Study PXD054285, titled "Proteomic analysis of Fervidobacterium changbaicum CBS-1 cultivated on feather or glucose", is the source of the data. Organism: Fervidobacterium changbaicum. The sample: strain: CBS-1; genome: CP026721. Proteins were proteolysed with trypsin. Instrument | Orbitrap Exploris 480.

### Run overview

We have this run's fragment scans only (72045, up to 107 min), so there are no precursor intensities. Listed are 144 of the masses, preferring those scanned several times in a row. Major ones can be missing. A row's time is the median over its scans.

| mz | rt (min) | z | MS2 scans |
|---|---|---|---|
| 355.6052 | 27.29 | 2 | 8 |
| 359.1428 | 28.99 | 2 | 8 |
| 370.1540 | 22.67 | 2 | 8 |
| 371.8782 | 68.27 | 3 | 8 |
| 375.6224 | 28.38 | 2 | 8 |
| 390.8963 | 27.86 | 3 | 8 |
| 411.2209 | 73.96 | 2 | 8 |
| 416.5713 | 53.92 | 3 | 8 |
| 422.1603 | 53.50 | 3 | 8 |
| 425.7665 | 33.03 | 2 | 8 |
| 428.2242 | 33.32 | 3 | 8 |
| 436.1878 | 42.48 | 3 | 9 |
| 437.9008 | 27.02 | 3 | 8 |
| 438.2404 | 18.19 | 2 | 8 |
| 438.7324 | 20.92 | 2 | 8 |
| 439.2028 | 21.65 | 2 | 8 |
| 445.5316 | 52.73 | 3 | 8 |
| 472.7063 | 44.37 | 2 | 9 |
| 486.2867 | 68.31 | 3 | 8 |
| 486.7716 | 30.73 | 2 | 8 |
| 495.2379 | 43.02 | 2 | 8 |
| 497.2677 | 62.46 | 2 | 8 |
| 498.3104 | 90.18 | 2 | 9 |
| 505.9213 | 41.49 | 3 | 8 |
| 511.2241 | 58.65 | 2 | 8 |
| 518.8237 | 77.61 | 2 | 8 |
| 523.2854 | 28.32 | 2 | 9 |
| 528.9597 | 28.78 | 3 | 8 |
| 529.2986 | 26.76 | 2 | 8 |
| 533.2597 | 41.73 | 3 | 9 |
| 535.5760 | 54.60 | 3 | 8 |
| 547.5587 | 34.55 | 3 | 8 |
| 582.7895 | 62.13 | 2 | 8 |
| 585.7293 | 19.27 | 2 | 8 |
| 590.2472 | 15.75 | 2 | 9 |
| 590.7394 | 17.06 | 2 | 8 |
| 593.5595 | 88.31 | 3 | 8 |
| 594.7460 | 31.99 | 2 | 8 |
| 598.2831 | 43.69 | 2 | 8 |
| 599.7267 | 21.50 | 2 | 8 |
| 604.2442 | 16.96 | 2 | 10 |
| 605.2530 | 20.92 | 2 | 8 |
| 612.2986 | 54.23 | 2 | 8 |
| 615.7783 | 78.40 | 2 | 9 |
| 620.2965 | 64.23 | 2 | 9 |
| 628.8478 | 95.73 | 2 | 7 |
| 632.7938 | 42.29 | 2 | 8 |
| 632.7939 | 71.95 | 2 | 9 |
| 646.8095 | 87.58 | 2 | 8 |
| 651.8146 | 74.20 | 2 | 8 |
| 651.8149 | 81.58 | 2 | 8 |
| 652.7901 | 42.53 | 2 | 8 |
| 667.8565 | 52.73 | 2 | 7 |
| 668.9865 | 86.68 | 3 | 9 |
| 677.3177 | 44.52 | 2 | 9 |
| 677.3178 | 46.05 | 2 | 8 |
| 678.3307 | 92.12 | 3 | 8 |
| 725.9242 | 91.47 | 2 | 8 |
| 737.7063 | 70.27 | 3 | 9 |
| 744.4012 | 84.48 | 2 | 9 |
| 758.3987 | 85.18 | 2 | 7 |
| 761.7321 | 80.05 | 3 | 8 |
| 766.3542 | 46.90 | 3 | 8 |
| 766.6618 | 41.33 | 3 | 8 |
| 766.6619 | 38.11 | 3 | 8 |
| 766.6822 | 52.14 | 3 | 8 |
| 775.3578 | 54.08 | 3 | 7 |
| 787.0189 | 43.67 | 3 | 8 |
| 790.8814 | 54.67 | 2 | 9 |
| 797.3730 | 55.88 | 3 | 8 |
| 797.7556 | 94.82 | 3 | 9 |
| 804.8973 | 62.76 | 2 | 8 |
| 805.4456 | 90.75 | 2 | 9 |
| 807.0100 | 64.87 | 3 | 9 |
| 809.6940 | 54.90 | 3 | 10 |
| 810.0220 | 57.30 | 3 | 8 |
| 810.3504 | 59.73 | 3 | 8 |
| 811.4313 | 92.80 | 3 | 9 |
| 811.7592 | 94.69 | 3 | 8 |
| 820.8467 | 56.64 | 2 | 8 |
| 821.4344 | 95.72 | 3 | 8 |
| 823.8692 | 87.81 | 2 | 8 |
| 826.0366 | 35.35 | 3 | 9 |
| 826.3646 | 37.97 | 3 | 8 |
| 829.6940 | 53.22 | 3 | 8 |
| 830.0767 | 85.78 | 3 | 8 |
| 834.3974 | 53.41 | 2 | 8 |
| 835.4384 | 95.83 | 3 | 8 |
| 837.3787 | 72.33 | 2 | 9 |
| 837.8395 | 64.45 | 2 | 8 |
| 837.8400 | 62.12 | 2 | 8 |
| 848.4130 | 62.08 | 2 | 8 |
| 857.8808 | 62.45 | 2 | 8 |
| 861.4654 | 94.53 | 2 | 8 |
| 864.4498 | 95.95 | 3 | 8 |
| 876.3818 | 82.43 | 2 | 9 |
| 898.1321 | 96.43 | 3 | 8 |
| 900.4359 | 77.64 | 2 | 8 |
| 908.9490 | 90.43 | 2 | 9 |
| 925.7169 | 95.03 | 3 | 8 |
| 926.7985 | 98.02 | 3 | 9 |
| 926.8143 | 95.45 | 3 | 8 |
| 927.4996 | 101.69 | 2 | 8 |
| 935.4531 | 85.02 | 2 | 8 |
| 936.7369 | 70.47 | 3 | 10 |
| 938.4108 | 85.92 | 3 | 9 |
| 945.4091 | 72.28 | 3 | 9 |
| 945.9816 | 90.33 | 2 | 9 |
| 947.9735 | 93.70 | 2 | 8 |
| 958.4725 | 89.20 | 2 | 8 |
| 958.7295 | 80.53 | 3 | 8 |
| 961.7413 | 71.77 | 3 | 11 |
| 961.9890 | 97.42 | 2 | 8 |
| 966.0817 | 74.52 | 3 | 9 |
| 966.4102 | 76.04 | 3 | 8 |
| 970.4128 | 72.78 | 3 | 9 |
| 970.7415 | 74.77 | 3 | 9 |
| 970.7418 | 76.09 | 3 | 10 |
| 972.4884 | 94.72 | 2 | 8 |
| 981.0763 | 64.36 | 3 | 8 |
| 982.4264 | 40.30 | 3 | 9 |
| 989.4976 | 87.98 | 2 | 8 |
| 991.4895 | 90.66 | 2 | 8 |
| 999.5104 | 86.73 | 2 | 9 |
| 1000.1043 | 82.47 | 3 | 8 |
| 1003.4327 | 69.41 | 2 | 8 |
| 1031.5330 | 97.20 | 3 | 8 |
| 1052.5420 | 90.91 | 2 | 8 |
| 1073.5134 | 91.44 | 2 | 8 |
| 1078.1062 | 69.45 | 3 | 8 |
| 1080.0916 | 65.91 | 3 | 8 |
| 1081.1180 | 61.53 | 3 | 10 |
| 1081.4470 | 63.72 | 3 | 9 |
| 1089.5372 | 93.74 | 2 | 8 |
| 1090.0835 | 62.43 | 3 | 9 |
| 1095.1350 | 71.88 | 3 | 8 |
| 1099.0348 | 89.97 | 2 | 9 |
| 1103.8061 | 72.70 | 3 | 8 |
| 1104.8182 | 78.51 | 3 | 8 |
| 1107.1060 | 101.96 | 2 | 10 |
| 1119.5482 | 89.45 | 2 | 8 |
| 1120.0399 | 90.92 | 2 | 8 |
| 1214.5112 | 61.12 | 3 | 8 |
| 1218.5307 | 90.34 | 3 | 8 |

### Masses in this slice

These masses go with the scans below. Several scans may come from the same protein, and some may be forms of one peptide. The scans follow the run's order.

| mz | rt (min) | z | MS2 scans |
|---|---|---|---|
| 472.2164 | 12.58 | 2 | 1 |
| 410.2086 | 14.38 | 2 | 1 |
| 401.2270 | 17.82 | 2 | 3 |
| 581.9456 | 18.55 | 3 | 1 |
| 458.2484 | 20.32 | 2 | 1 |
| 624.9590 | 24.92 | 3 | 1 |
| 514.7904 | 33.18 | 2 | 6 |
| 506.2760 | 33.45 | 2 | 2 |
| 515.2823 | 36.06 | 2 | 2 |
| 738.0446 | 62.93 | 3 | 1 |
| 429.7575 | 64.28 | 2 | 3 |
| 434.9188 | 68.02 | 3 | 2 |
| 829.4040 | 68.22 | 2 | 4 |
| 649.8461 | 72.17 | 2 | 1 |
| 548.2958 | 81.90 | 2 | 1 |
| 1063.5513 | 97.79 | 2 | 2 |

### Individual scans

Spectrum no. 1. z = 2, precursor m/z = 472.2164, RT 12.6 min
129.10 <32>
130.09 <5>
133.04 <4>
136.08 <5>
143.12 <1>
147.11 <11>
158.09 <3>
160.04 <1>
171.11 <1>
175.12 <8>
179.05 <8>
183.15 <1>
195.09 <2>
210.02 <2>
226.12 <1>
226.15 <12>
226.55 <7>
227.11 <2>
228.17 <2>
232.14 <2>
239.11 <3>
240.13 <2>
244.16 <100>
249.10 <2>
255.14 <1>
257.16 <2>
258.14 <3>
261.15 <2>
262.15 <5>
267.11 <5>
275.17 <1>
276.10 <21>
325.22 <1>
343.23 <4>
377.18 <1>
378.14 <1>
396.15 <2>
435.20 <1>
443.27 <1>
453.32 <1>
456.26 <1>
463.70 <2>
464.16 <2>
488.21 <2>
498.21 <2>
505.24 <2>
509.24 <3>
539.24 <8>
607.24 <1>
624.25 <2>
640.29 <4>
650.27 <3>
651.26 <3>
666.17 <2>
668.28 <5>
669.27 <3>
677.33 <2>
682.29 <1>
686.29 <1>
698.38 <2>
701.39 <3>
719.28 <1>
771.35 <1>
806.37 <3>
Likeliest peptide: HEELC[Carbamidomethyl]QK, high
Protein: Iron-only hydrogenase system regulator (CBS1_09575, A0ABX5QU34)
What each peak is: 147.11 y1, 275.17 y2, 435.20 y3, 677.33 y5, 806.37 y6, 267.11 b2, 396.15 b3, 509.24 b4, 669.27 b5, 129.10 y1-H2O, 130.09 y1-NH3, 257.16 y2-H2O, 258.14 y2-NH3, 249.10 b2-H2O, 378.14 b3-H2O, 651.26 b5-H2O, 239.11 a2, 463.70 precursor-NH3(2+), 133.04 imm(C(cam))

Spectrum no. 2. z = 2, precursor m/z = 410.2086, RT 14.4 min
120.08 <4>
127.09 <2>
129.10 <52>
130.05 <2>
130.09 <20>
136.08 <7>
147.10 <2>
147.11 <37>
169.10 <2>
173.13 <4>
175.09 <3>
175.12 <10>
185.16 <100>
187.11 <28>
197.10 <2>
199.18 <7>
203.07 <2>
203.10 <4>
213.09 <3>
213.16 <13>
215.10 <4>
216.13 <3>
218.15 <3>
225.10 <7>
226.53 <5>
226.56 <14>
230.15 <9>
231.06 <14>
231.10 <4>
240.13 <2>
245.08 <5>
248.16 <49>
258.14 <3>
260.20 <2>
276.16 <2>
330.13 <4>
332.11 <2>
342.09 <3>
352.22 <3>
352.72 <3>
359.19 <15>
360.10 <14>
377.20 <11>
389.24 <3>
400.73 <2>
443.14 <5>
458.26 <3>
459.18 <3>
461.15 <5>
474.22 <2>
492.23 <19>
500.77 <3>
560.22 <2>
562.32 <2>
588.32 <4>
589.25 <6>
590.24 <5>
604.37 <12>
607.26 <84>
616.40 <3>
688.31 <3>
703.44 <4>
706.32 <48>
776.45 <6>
Likeliest peptide: LVDDETK, high
Protein: Iron-only hydrogenase system regulator (CBS1_09575, A0ABX5QU34)
What each peak is: 147.11 y1, 248.16 y2, 377.20 y3, 492.23 y4, 607.26 y5, 706.32 y6, 213.16 b2, 129.10 y1-H2O, 130.09 y1-NH3, 230.15 y2-H2O, 359.19 y3-H2O, 474.22 y4-H2O, 589.25 y5-H2O, 688.31 y6-H2O, 185.16 a2, 187.11 internal VD-CO, 203.07 internal DD-CO, 203.10 internal ET-CO, 213.09 internal ET-H2O, 215.10 internal VD, 231.06 internal DD, 231.10 internal ET, 245.08 internal DE, 330.13 internal VDD, 342.09 internal DDE-H2O, 360.10 internal DDE, 461.15 internal DDET

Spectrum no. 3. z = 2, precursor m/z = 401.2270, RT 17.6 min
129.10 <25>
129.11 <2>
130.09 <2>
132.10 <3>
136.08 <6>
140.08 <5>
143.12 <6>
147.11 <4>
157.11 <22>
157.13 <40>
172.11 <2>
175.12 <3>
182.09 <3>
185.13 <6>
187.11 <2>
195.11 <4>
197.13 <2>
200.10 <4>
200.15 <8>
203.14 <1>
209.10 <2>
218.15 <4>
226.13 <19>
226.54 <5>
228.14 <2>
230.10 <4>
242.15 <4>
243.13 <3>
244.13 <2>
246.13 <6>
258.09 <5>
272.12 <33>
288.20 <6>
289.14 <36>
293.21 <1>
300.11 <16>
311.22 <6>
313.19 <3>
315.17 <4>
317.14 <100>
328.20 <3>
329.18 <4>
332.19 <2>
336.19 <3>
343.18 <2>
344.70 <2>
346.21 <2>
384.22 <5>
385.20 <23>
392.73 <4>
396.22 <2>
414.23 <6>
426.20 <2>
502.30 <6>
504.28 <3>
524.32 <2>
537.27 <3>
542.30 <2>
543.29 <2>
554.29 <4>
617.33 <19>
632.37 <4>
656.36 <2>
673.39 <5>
Likeliest peptide: AIDGVQAK, medium
Protein: Iron-only hydrogenase system regulator (CBS1_09575, A0ABX5QU34), if the peptide is right
What each peak is: 147.11 y1, 218.15 y2, 346.21 y3, 502.30 y5, 617.33 y6, 185.13 b2, 129.10 y1-H2O, 130.09 y1-NH3, 328.20 y3-H2O, 329.18 y3-NH3, 157.13 a2

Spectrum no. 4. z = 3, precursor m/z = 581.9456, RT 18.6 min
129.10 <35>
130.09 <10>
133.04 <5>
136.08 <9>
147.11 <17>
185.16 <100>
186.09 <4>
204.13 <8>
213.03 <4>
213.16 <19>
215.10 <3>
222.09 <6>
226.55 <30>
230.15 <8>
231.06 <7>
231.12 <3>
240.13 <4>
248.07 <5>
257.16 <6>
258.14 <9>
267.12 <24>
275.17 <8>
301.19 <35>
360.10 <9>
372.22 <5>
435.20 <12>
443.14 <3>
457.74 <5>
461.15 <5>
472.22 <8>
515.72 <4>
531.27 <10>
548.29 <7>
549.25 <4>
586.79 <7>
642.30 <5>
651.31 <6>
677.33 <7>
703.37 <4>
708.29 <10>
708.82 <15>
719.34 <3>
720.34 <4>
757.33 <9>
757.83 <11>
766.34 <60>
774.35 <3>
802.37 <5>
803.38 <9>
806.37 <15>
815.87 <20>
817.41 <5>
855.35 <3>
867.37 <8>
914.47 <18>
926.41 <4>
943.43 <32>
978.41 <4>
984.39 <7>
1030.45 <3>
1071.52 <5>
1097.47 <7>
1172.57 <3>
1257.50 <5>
Compared with scan 1, the neutral mass is about 800.40 Da heavier. The peaks in common include that scan's y1, y2, y3, y5 and y6.
Likeliest peptide: LVDDETKHEELC[Carbamidomethyl]QK, high
Protein: Iron-only hydrogenase system regulator (CBS1_09575, A0ABX5QU34)
What each peak is: 147.11 y1, 275.17 y2, 435.20 y3, 548.29 y4, 677.33 y5, 806.37 y6, 943.43 y7, 472.22 y7(2+), 1071.52 y8, 1172.57 y9, 586.79 y9(2+), 651.31 y10(2+), 708.82 y11(2+), 766.34 y12(2+), 815.87 y13(2+), 213.16 b2, 129.10 y1-H2O, 130.09 y1-NH3, 257.16 y2-H2O, 258.14 y2-NH3, 926.41 y7-NH3, 642.30 y10-H2O(2+), 757.33 y12-H2O(2+), 757.83 y12-NH3(2+), 185.16 a2, 215.10 internal VD, 230.15 internal TK, 231.06 internal DD, 360.10 internal DDE, 461.15 internal DDET, 133.04 imm(C(cam))

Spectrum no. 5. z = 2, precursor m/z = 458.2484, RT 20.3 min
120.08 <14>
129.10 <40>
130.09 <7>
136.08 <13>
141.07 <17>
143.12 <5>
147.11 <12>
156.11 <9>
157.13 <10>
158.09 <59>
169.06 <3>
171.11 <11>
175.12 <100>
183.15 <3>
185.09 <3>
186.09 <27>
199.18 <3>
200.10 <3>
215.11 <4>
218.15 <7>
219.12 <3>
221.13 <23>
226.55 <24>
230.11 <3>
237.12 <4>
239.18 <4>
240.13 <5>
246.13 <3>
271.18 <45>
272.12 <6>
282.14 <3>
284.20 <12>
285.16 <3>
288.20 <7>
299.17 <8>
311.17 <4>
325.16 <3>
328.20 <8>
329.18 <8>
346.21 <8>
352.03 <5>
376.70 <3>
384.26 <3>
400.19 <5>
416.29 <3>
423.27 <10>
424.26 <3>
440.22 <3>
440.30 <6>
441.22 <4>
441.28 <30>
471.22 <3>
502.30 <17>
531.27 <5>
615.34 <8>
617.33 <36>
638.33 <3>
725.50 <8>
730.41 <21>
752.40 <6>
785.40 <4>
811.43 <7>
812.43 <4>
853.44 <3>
Likeliest peptide: NAIDGVQAK, high
Protein: Iron-only hydrogenase system regulator (CBS1_09575, A0ABX5QU34)
What each peak is: 147.11 y1, 218.15 y2, 346.21 y3, 502.30 y5, 617.33 y6, 730.41 y7, 186.09 b2, 299.17 b3, 471.22 b5, 129.10 y1-H2O, 130.09 y1-NH3, 328.20 y3-H2O, 329.18 y3-NH3, 169.06 b2-NH3, 282.14 b3-NH3, 158.09 a2, 271.18 a3, 272.12 internal DGV, 285.16 internal GVQ, 400.19 internal DGVQ

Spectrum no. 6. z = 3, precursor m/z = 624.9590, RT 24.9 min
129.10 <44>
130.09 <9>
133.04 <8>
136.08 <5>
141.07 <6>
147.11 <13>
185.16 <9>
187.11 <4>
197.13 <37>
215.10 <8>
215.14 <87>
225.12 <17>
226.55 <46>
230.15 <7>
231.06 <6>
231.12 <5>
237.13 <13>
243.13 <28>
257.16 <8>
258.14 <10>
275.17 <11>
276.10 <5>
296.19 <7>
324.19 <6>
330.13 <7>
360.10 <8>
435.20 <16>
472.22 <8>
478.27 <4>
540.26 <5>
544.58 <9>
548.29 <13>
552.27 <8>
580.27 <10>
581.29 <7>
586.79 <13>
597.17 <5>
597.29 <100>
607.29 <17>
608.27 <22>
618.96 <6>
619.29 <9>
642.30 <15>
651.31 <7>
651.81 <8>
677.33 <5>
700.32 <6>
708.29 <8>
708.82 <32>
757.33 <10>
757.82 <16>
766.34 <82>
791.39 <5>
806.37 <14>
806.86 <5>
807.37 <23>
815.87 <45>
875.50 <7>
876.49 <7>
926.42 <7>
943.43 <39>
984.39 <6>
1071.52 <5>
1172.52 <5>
Against scan 4, this peptide measures about 129.04 Da heavier. Recurring here: that scan's y7, y7(2+), y8, y9(2+), y10(2+), y11(2+), y12(2+) and y13(2+).
Likeliest peptide: ELVDDETKHEELC[Carbamidomethyl]QK, high
Protein: Iron-only hydrogenase system regulator (CBS1_09575, A0ABX5QU34)
What each peak is: 147.11 y1, 275.17 y2, 435.20 y3, 548.29 y4, 677.33 y5, 806.37 y6, 943.43 y7, 472.22 y7(2+), 1071.52 y8, 586.79 y9(2+), 651.31 y10(2+), 708.82 y11(2+), 766.34 y12(2+), 815.87 y13(2+), 243.13 b2, 129.10 y1-H2O, 130.09 y1-NH3, 257.16 y2-H2O, 258.14 y2-NH3, 926.42 y7-NH3, 642.30 y10-H2O(2+), 700.32 y11-NH3(2+), 757.33 y12-H2O(2+), 757.82 y12-NH3(2+), 806.86 y13-H2O(2+), 807.37 y13-NH3(2+), 225.12 b2-H2O, 324.19 b3-H2O, 215.14 a2, 618.96 precursor-H2O(3+), 619.29 precursor-NH3(3+), 187.11 internal VD-CO, 215.10 internal VD, 230.15 internal TK, 231.06 internal DD, 330.13 internal VDD, 360.10 internal DDE, 133.04 imm(C(cam)), 651.81 y10(2+) isotope

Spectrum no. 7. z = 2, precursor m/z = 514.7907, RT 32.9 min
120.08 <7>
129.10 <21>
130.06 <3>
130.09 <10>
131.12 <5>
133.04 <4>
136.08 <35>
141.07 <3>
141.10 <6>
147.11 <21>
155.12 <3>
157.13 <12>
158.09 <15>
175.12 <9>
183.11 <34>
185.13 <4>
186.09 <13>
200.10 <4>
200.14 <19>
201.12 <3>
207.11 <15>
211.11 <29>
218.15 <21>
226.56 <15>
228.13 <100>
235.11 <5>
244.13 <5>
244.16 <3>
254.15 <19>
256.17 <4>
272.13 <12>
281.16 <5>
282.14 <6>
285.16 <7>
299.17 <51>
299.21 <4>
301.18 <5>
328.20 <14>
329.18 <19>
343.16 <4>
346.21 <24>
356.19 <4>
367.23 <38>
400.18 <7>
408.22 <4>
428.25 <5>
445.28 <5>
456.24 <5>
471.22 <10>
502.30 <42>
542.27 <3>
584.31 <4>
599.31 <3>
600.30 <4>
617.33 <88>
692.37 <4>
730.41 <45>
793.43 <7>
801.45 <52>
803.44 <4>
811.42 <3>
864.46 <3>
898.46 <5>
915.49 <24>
Relative to scan 5, this peptide measures about 113.08 Da heavier. Recurring here: that scan's y1, y2, y3, y5, y6 and y7. Moved by the same mass: scan 5's b2 to 299.17 (b3 here), b5 to 584.31 (b6 here).
Likeliest peptide: LNAIDGVQAK, high
Protein: Iron-only hydrogenase system regulator (CBS1_09575, A0ABX5QU34)
What each peak is: 147.11 y1, 218.15 y2, 346.21 y3, 445.28 y4, 502.30 y5, 617.33 y6, 730.41 y7, 801.45 y8, 915.49 y9, 228.13 b2, 299.17 b3, 584.31 b6, 811.42 b8, 129.10 y1-H2O, 130.09 y1-NH3, 201.12 y2-NH3, 328.20 y3-H2O, 329.18 y3-NH3, 428.25 y4-NH3, 600.30 y6-NH3, 898.46 y9-NH3, 211.11 b2-NH3, 281.16 b3-H2O, 282.14 b3-NH3, 793.43 b8-H2O, 864.46 b9-H2O, 200.14 a2, 157.13 internal AI-CO, 158.09 internal NA-CO, 185.13 internal AI, 186.09 internal NA, 200.10 internal QA, 272.13 internal DGV, 285.16 internal GVQ, 356.19 internal GVQA, 400.18 internal DGVQ

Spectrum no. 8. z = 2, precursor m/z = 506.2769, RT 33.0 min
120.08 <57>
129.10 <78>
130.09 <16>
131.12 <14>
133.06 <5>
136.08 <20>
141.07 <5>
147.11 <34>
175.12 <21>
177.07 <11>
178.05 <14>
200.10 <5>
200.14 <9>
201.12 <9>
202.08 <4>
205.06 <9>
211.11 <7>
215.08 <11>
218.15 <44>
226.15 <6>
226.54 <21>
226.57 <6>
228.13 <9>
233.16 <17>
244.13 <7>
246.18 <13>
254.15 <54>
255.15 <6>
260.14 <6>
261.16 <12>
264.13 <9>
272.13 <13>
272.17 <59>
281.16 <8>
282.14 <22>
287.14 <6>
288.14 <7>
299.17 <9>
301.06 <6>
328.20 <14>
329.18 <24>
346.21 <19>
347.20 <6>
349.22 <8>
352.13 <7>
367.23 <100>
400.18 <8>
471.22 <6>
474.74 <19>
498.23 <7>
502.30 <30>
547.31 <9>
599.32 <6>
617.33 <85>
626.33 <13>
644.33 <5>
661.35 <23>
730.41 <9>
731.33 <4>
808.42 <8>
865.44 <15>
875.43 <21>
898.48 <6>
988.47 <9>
Compared with scan 7, the neutral mass is about 17.03 Da lighter. Shared peaks include that scan's y1, y2, y3, y5, y6 and y7. Moved by the same mass: that scan's b2 to 211.11, b3 to 282.14.
Likeliest peptide: LN[Ammonia-loss]AIDGVQAK, low
Protein: Iron-only hydrogenase system regulator (CBS1_09575, A0ABX5QU34), if the peptide is right
What each peak is: 147.11 y1, 218.15 y2, 346.21 y3, 502.30 y5, 617.33 y6, 730.41 y7, 211.11 b2, 282.14 b3, 865.44 b9, 129.10 y1-H2O, 130.09 y1-NH3, 200.14 y2-H2O, 201.12 y2-NH3, 328.20 y3-H2O, 329.18 y3-NH3, 599.32 y6-H2O, 264.13 b3-H2O, 254.15 a3, 272.13 internal DGV, 299.17 internal VQA, 400.18 internal DGVQ

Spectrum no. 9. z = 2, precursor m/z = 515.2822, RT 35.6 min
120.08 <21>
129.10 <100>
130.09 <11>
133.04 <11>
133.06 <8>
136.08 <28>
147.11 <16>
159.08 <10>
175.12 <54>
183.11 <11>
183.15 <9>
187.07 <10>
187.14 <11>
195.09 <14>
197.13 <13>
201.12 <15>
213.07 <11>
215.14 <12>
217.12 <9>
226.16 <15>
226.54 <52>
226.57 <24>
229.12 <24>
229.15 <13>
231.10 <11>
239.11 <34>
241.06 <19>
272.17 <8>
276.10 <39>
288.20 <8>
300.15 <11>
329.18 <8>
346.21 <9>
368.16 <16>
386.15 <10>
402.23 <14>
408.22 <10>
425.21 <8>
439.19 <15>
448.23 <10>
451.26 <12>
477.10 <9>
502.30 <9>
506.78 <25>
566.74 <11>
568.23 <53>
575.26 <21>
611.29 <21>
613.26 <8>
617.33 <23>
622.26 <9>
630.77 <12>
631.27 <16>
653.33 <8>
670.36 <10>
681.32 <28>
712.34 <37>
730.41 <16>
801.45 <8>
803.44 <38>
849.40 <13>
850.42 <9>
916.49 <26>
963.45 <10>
Against scan 7, this peptide measures about 0.98 Da heavier. Shared peaks include scan 7's y1, y3, y5, y6, y7 and y8. Moved by the same mass: scan 7's b2 to 229.12, b3 to 300.15, y9 to 916.49.
Likeliest peptide: LN[Deamidated]AIDGVQAK, high
Protein: Iron-only hydrogenase system regulator (CBS1_09575, A0ABX5QU34)
What each peak is: 147.11 y1, 346.21 y3, 502.30 y5, 617.33 y6, 730.41 y7, 801.45 y8, 916.49 y9, 229.12 b2, 300.15 b3, 129.10 y1-H2O, 130.09 y1-NH3, 329.18 y3-NH3, 201.12 a2

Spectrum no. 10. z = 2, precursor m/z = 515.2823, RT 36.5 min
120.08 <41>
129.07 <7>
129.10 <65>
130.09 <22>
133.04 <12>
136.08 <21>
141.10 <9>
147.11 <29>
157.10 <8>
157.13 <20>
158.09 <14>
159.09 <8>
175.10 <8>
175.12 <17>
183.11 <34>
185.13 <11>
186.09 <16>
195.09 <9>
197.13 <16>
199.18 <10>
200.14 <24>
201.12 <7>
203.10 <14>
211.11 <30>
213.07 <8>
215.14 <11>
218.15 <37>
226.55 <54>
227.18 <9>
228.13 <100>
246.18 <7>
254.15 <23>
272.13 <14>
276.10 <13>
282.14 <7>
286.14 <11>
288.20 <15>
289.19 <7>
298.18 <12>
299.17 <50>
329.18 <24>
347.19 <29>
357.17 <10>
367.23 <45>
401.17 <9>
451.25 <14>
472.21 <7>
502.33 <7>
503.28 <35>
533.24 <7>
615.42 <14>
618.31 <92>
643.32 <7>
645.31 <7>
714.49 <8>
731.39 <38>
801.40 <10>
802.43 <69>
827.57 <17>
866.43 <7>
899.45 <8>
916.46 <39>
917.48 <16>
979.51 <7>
Compared with scan 7, the neutral mass is about 0.98 Da heavier. Recurring here: scan 7's b2, b3, y1 and y2. Moved by the same mass: that scan's y3 to 347.19, y5 to 503.28, y6 to 618.31, y7 to 731.39, y8 to 802.43.
Likeliest peptide: LNAIDGVQ[Deamidated]AK, high
Protein: Iron-only hydrogenase system regulator (CBS1_09575, A0ABX5QU34)
What each peak is: 147.11 y1, 218.15 y2, 347.19 y3, 503.28 y5, 618.31 y6, 731.39 y7, 802.43 y8, 916.46 y9, 228.13 b2, 299.17 b3, 129.10 y1-H2O, 130.09 y1-NH3, 201.12 y2-NH3, 329.18 y3-H2O, 899.45 y9-NH3, 211.11 b2-NH3, 282.14 b3-NH3, 866.43 b9-NH3, 200.14 a2, 157.10 internal GV, 157.13 internal AI-CO, 158.09 internal NA-CO, 185.13 internal AI, 186.09 internal NA, 272.13 internal DGV, 286.14 internal IDG, 357.17 internal AIDG, 401.17 internal DGVQ[Deamidated]

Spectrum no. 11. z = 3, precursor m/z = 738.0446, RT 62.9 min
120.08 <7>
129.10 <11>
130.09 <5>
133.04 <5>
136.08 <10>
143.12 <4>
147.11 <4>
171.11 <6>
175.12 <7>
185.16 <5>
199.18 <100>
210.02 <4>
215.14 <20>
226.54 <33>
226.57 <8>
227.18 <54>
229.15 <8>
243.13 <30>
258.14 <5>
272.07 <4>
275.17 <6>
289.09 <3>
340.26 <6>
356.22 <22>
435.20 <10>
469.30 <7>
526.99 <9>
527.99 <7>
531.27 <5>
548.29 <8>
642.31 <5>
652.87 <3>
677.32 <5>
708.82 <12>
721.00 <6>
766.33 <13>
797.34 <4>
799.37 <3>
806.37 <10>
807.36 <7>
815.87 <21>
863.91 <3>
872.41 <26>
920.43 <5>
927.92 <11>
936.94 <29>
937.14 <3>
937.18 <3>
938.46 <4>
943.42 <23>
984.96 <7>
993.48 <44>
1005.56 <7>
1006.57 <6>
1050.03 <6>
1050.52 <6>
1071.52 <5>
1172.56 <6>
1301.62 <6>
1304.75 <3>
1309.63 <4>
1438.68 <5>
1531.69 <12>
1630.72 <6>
Against scan 6, this peptide measures about 339.26 Da heavier. Recurring here: that scan's y3, y4, y6, y7, y8, y11(2+), y12(2+) and y13(2+).
Likeliest peptide: IILELVDDETKHEELC[Carbamidomethyl]QK, high
Protein: Iron-only hydrogenase system regulator (CBS1_09575, A0ABX5QU34)
What each peak is: 147.11 y1, 275.17 y2, 435.20 y3, 548.29 y4, 806.37 y6, 943.42 y7, 1071.52 y8, 1172.56 y9, 1301.62 y10, 708.82 y11(2+), 1531.69 y12, 766.33 y12(2+), 1630.72 y13, 815.87 y13(2+), 872.41 y14(2+), 936.94 y15(2+), 993.48 y16(2+), 1050.03 y17(2+), 227.18 b2, 340.26 b3, 469.30 b4, 129.10 y1-H2O, 130.09 y1-NH3, 258.14 y2-NH3, 642.31 y10-H2O(2+), 807.36 y13-NH3(2+), 863.91 y14-NH3(2+), 927.92 y15-H2O(2+), 984.96 y16-NH3(2+), 199.18 a2, 215.14 internal LE-CO, 243.13 internal LE, 289.09 internal C[Carbamidomethyl]Q, 356.22 internal ILE, 133.04 imm(C(cam))

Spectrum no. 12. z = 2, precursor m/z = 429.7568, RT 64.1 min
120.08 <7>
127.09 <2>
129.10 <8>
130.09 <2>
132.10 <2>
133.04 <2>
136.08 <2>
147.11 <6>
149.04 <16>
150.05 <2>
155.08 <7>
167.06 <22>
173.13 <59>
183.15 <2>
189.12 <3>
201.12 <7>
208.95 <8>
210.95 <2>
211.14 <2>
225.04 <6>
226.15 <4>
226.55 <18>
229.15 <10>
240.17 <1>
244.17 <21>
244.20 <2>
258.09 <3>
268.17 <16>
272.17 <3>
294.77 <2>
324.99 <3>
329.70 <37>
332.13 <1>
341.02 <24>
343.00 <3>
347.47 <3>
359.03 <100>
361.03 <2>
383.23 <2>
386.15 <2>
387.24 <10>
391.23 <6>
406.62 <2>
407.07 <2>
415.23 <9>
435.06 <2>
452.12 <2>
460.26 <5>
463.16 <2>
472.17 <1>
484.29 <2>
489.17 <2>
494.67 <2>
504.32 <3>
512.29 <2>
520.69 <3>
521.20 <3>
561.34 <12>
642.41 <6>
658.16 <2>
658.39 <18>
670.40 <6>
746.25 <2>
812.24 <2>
Likeliest peptide: SLPGLFPK, high
Protein: AI-2E family transporter (CBS1_07050, A0ABX5QSL9)
What each peak is: 147.11 y1, 244.17 y2, 391.23 y3, 504.32 y4, 561.34 y5, 658.39 y6, 329.70 y6(2+), 201.12 b2, 129.10 y1-H2O, 130.09 y1-NH3, 226.15 y2-H2O, 173.13 a2, 268.17 internal LPG, 415.23 internal PGLF, 512.29 internal PGLFP, 120.08 imm(F)

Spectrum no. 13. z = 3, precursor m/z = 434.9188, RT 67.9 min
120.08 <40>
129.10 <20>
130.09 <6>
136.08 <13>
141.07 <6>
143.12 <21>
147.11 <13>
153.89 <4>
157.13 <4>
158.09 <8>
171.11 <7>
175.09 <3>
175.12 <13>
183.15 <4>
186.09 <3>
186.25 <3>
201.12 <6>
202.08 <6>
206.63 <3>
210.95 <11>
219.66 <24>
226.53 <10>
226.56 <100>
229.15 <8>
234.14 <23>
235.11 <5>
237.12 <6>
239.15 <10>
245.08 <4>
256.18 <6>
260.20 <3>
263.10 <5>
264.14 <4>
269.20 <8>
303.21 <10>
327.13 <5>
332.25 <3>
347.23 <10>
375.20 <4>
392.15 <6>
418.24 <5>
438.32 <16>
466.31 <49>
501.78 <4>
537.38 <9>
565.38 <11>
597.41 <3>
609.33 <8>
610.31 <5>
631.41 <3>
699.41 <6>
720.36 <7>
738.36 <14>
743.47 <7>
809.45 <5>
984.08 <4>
Likeliest peptide: VRPLVEDFLSK, high
Protein: AI-2E family transporter (CBS1_07050, A0ABX5QSL9)
What each peak is: 147.11 y1, 234.14 y2, 347.23 y3, 609.33 y5, 738.36 y6, 256.18 b2, 466.31 b4, 565.38 b5, 809.45 b7, 129.10 y1-H2O, 130.09 y1-NH3, 720.36 y6-H2O, 239.15 b2-NH3, 120.08 b2-NH3(2+), 438.32 a4, 537.38 a5, 392.15 internal EDF

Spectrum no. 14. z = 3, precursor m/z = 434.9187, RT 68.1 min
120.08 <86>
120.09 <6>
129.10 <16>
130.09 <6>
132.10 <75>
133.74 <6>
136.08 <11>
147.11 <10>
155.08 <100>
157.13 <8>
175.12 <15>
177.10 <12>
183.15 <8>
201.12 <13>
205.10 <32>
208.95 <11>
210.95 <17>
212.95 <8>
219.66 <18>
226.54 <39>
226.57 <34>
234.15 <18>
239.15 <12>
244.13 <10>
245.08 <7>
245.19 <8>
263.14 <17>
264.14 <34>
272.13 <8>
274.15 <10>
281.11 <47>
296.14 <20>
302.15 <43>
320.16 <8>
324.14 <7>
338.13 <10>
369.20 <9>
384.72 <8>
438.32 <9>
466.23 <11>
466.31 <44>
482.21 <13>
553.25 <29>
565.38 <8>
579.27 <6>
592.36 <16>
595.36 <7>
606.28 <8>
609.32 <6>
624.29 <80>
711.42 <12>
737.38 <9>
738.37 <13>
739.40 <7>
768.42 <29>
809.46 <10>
Same precursor as scan 13 and at about the same time. Shared peaks include scan 13's b4, b5, b7, y1, y2, y5 and y6.
Likeliest peptide: VRPLVEDFLSK, high
Protein: AI-2E family transporter (CBS1_07050, A0ABX5QSL9)
What each peak is: 147.11 y1, 234.15 y2, 609.32 y5, 738.37 y6, 466.31 b4, 565.38 b5, 809.46 b7, 129.10 y1-H2O, 130.09 y1-NH3, 239.15 b2-NH3, 120.08 b2-NH3(2+), 438.32 a4

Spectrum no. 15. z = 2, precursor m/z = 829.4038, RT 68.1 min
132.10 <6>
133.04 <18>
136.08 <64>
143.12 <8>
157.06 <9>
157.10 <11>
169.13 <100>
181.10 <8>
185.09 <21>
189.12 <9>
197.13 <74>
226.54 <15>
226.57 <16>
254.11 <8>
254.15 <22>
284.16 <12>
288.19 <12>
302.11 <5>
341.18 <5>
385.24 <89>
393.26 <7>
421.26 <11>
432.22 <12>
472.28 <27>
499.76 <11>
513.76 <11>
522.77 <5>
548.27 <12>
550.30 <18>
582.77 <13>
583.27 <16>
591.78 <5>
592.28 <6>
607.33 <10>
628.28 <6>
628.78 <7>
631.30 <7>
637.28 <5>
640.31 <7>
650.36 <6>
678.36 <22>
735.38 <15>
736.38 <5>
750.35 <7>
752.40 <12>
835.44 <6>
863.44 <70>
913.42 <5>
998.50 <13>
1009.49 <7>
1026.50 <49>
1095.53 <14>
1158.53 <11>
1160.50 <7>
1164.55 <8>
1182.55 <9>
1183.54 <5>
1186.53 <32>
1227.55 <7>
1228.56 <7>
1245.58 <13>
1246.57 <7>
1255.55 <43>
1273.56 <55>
Likeliest peptide: LGLHEGAGQYC[Carbamidomethyl]SPVGL, high
Protein: Iron-only hydrogenase system regulator (CBS1_09575, A0ABX5QU34)
What each peak is: 132.10 y1, 189.12 y2, 288.19 y3, 385.24 y4, 472.28 y5, 421.26 b4, 550.30 b5, 607.33 b6, 678.36 b7, 735.38 b8, 863.44 b9, 432.22 b9(2+), 1026.50 b10, 513.76 b10(2+), 1186.53 b11, 1273.56 b12, 1009.49 b10-NH3, 1255.55 b12-H2O, 628.28 b12-H2O(2+), 628.78 b12-NH3(2+), 143.12 a2, 393.26 a4, 650.36 a7, 835.44 a9, 157.10 internal VG, 169.13 internal PV-CO, 185.09 internal SP, 197.13 internal PV, 254.15 internal PVG, 284.16 internal SPV, 341.18 internal SPVG, 133.04 imm(C(cam)), 136.08 imm(Y)

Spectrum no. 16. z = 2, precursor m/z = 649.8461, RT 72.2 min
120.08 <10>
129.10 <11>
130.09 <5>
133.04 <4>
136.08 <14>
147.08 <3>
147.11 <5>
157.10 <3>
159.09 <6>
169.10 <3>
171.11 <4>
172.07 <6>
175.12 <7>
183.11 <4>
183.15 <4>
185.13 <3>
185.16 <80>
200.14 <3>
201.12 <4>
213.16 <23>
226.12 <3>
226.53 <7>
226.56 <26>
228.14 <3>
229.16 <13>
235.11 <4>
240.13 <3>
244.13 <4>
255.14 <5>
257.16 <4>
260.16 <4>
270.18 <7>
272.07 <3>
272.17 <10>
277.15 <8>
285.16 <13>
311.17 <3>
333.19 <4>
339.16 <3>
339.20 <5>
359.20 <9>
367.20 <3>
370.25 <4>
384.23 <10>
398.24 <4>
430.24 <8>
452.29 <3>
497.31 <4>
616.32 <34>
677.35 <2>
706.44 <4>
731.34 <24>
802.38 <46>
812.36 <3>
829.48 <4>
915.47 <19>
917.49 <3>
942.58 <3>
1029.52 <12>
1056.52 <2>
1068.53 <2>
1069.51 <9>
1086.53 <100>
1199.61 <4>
Likeliest peptide: VIGNLADWASPR, high
Protein: AI-2E family transporter (CBS1_07050, A0ABX5QSL9)
What each peak is: 175.12 y1, 272.17 y2, 359.20 y3, 430.24 y4, 616.32 y5, 731.34 y6, 802.38 y7, 915.47 y8, 1029.52 y9, 1086.53 y10, 1199.61 y11, 213.16 b2, 270.18 b3, 384.23 b4, 497.31 b5, 255.14 y2-NH3, 1068.53 y10-H2O, 1069.51 y10-NH3, 367.20 b4-NH3, 185.16 a2, 171.11 internal IG, 172.07 internal GN, 200.14 internal NL-CO, 228.14 internal NL, 285.16 internal IGN, 398.24 internal IGNL, 159.09 imm(W)

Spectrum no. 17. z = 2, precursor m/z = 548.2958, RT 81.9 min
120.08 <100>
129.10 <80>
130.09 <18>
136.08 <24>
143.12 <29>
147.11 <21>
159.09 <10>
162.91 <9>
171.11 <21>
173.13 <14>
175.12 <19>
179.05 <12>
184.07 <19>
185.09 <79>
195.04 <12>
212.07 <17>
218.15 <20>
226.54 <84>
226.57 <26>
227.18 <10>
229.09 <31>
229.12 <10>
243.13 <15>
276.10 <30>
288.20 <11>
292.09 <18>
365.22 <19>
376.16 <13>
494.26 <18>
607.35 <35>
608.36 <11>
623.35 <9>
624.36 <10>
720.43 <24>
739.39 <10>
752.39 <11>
Likeliest peptide: NNFLLEFAK, high
Protein: AI-2E family transporter (CBS1_07050, A0ABX5QSL9)
What each peak is: 147.11 y1, 218.15 y2, 365.22 y3, 494.26 y4, 607.35 y5, 720.43 y6, 229.09 b2, 376.16 b3, 129.10 y1-H2O, 130.09 y1-NH3, 212.07 b2-NH3, 120.08 imm(F)

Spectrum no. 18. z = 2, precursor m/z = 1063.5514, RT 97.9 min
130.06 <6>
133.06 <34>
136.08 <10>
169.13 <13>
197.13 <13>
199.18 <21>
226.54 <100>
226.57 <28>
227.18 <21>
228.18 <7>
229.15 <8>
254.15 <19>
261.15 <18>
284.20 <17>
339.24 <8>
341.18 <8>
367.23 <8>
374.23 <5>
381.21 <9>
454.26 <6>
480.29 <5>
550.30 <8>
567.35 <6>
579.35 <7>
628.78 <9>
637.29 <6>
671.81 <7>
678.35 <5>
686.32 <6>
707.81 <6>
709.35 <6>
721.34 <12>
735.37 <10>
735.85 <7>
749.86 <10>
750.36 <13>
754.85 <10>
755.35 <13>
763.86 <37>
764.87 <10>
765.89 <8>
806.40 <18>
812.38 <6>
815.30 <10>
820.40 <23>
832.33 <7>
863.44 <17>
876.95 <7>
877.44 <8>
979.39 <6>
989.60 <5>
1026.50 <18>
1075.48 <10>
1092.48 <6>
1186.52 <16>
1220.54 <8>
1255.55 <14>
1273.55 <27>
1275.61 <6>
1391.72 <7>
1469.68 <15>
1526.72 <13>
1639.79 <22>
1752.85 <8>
Relative to scan 15, the neutral mass is about 468.30 Da heavier. The peaks in common include that scan's b5, b7, b8, b9, b10, b11 and b12.
Likeliest peptide: LGLHEGAGQYC[Carbamidomethyl]SPVGLIILE, high
Protein: Iron-only hydrogenase system regulator (CBS1_09575, A0ABX5QU34)
What each peak is: 261.15 y2, 374.23 y3, 1391.72 y12, 284.20 b3, 550.30 b5, 678.35 b7, 735.37 b8, 863.44 b9, 1026.50 b10, 1186.52 b11, 1273.55 b12, 637.29 b12(2+), 1469.68 b14, 1526.72 b15, 763.86 b15(2+), 1639.79 b16, 820.40 b16(2+), 1752.85 b17, 876.95 b17(2+), 1255.55 b12-H2O, 628.78 b12-NH3(2+), 754.85 b15-H2O(2+), 755.35 b15-NH3(2+), 169.13 internal PV-CO, 197.13 internal PV, 199.18 internal LI-CO, 227.18 internal LI, 254.15 internal PVG, 341.18 internal SPVG, 367.23 internal PVGL, 136.08 imm(Y)

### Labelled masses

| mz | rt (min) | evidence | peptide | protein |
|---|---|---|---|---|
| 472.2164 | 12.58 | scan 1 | HEELC[Carbamidomethyl]QK | Iron-only hydrogenase system regulator (A0ABX5QU34) |
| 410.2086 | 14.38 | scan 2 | LVDDETK | Iron-only hydrogenase system regulator (A0ABX5QU34) |
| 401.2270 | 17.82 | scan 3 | AIDGVQAK (uncertain) | Iron-only hydrogenase system regulator (A0ABX5QU34), if the peptide is right |
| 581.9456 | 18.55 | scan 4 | LVDDETKHEELC[Carbamidomethyl]QK | Iron-only hydrogenase system regulator (A0ABX5QU34) |
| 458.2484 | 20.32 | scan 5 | NAIDGVQAK | Iron-only hydrogenase system regulator (A0ABX5QU34) |
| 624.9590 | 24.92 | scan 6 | ELVDDETKHEELC[Carbamidomethyl]QK | Iron-only hydrogenase system regulator (A0ABX5QU34) |
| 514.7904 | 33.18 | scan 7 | LNAIDGVQAK | Iron-only hydrogenase system regulator (A0ABX5QU34) |
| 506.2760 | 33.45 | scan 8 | LN[Ammonia-loss]AIDGVQAK (uncertain) | Iron-only hydrogenase system regulator (A0ABX5QU34), if the peptide is right |
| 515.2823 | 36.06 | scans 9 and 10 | LNAIDGVQ[Deamidated]AK | Iron-only hydrogenase system regulator (A0ABX5QU34) |
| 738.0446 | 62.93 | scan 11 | IILELVDDETKHEELC[Carbamidomethyl]QK | Iron-only hydrogenase system regulator (A0ABX5QU34) |
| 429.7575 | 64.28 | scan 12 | SLPGLFPK | AI-2E family transporter (A0ABX5QSL9) |
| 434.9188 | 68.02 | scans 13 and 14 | VRPLVEDFLSK | AI-2E family transporter (A0ABX5QSL9) |
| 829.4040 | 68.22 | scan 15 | LGLHEGAGQYC[Carbamidomethyl]SPVGL | Iron-only hydrogenase system regulator (A0ABX5QU34) |
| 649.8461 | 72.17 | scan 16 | VIGNLADWASPR | AI-2E family transporter (A0ABX5QSL9) |
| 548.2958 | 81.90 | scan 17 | NNFLLEFAK | AI-2E family transporter (A0ABX5QSL9) |
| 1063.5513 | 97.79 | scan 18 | LGLHEGAGQYC[Carbamidomethyl]SPVGLIILE | Iron-only hydrogenase system regulator (A0ABX5QU34) |

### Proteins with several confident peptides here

- Scans 1, 2, 4, 5, 6, 7, 9, 10, 11, 15 and 18: 9 peptides of Iron-only hydrogenase system regulator (CBS1_09575, A0ABX5QU34). These scans cover residues 40-83 of its 89 residues. Scans 3 and 8 may belong here too.
- Scans 12, 13, 14, 16 and 17: 4 peptides of AI-2E family transporter (CBS1_07050, A0ABX5QSL9). These scans cover residues 117-128, 134-142, 171-178 and 180-190 of its 338 residues.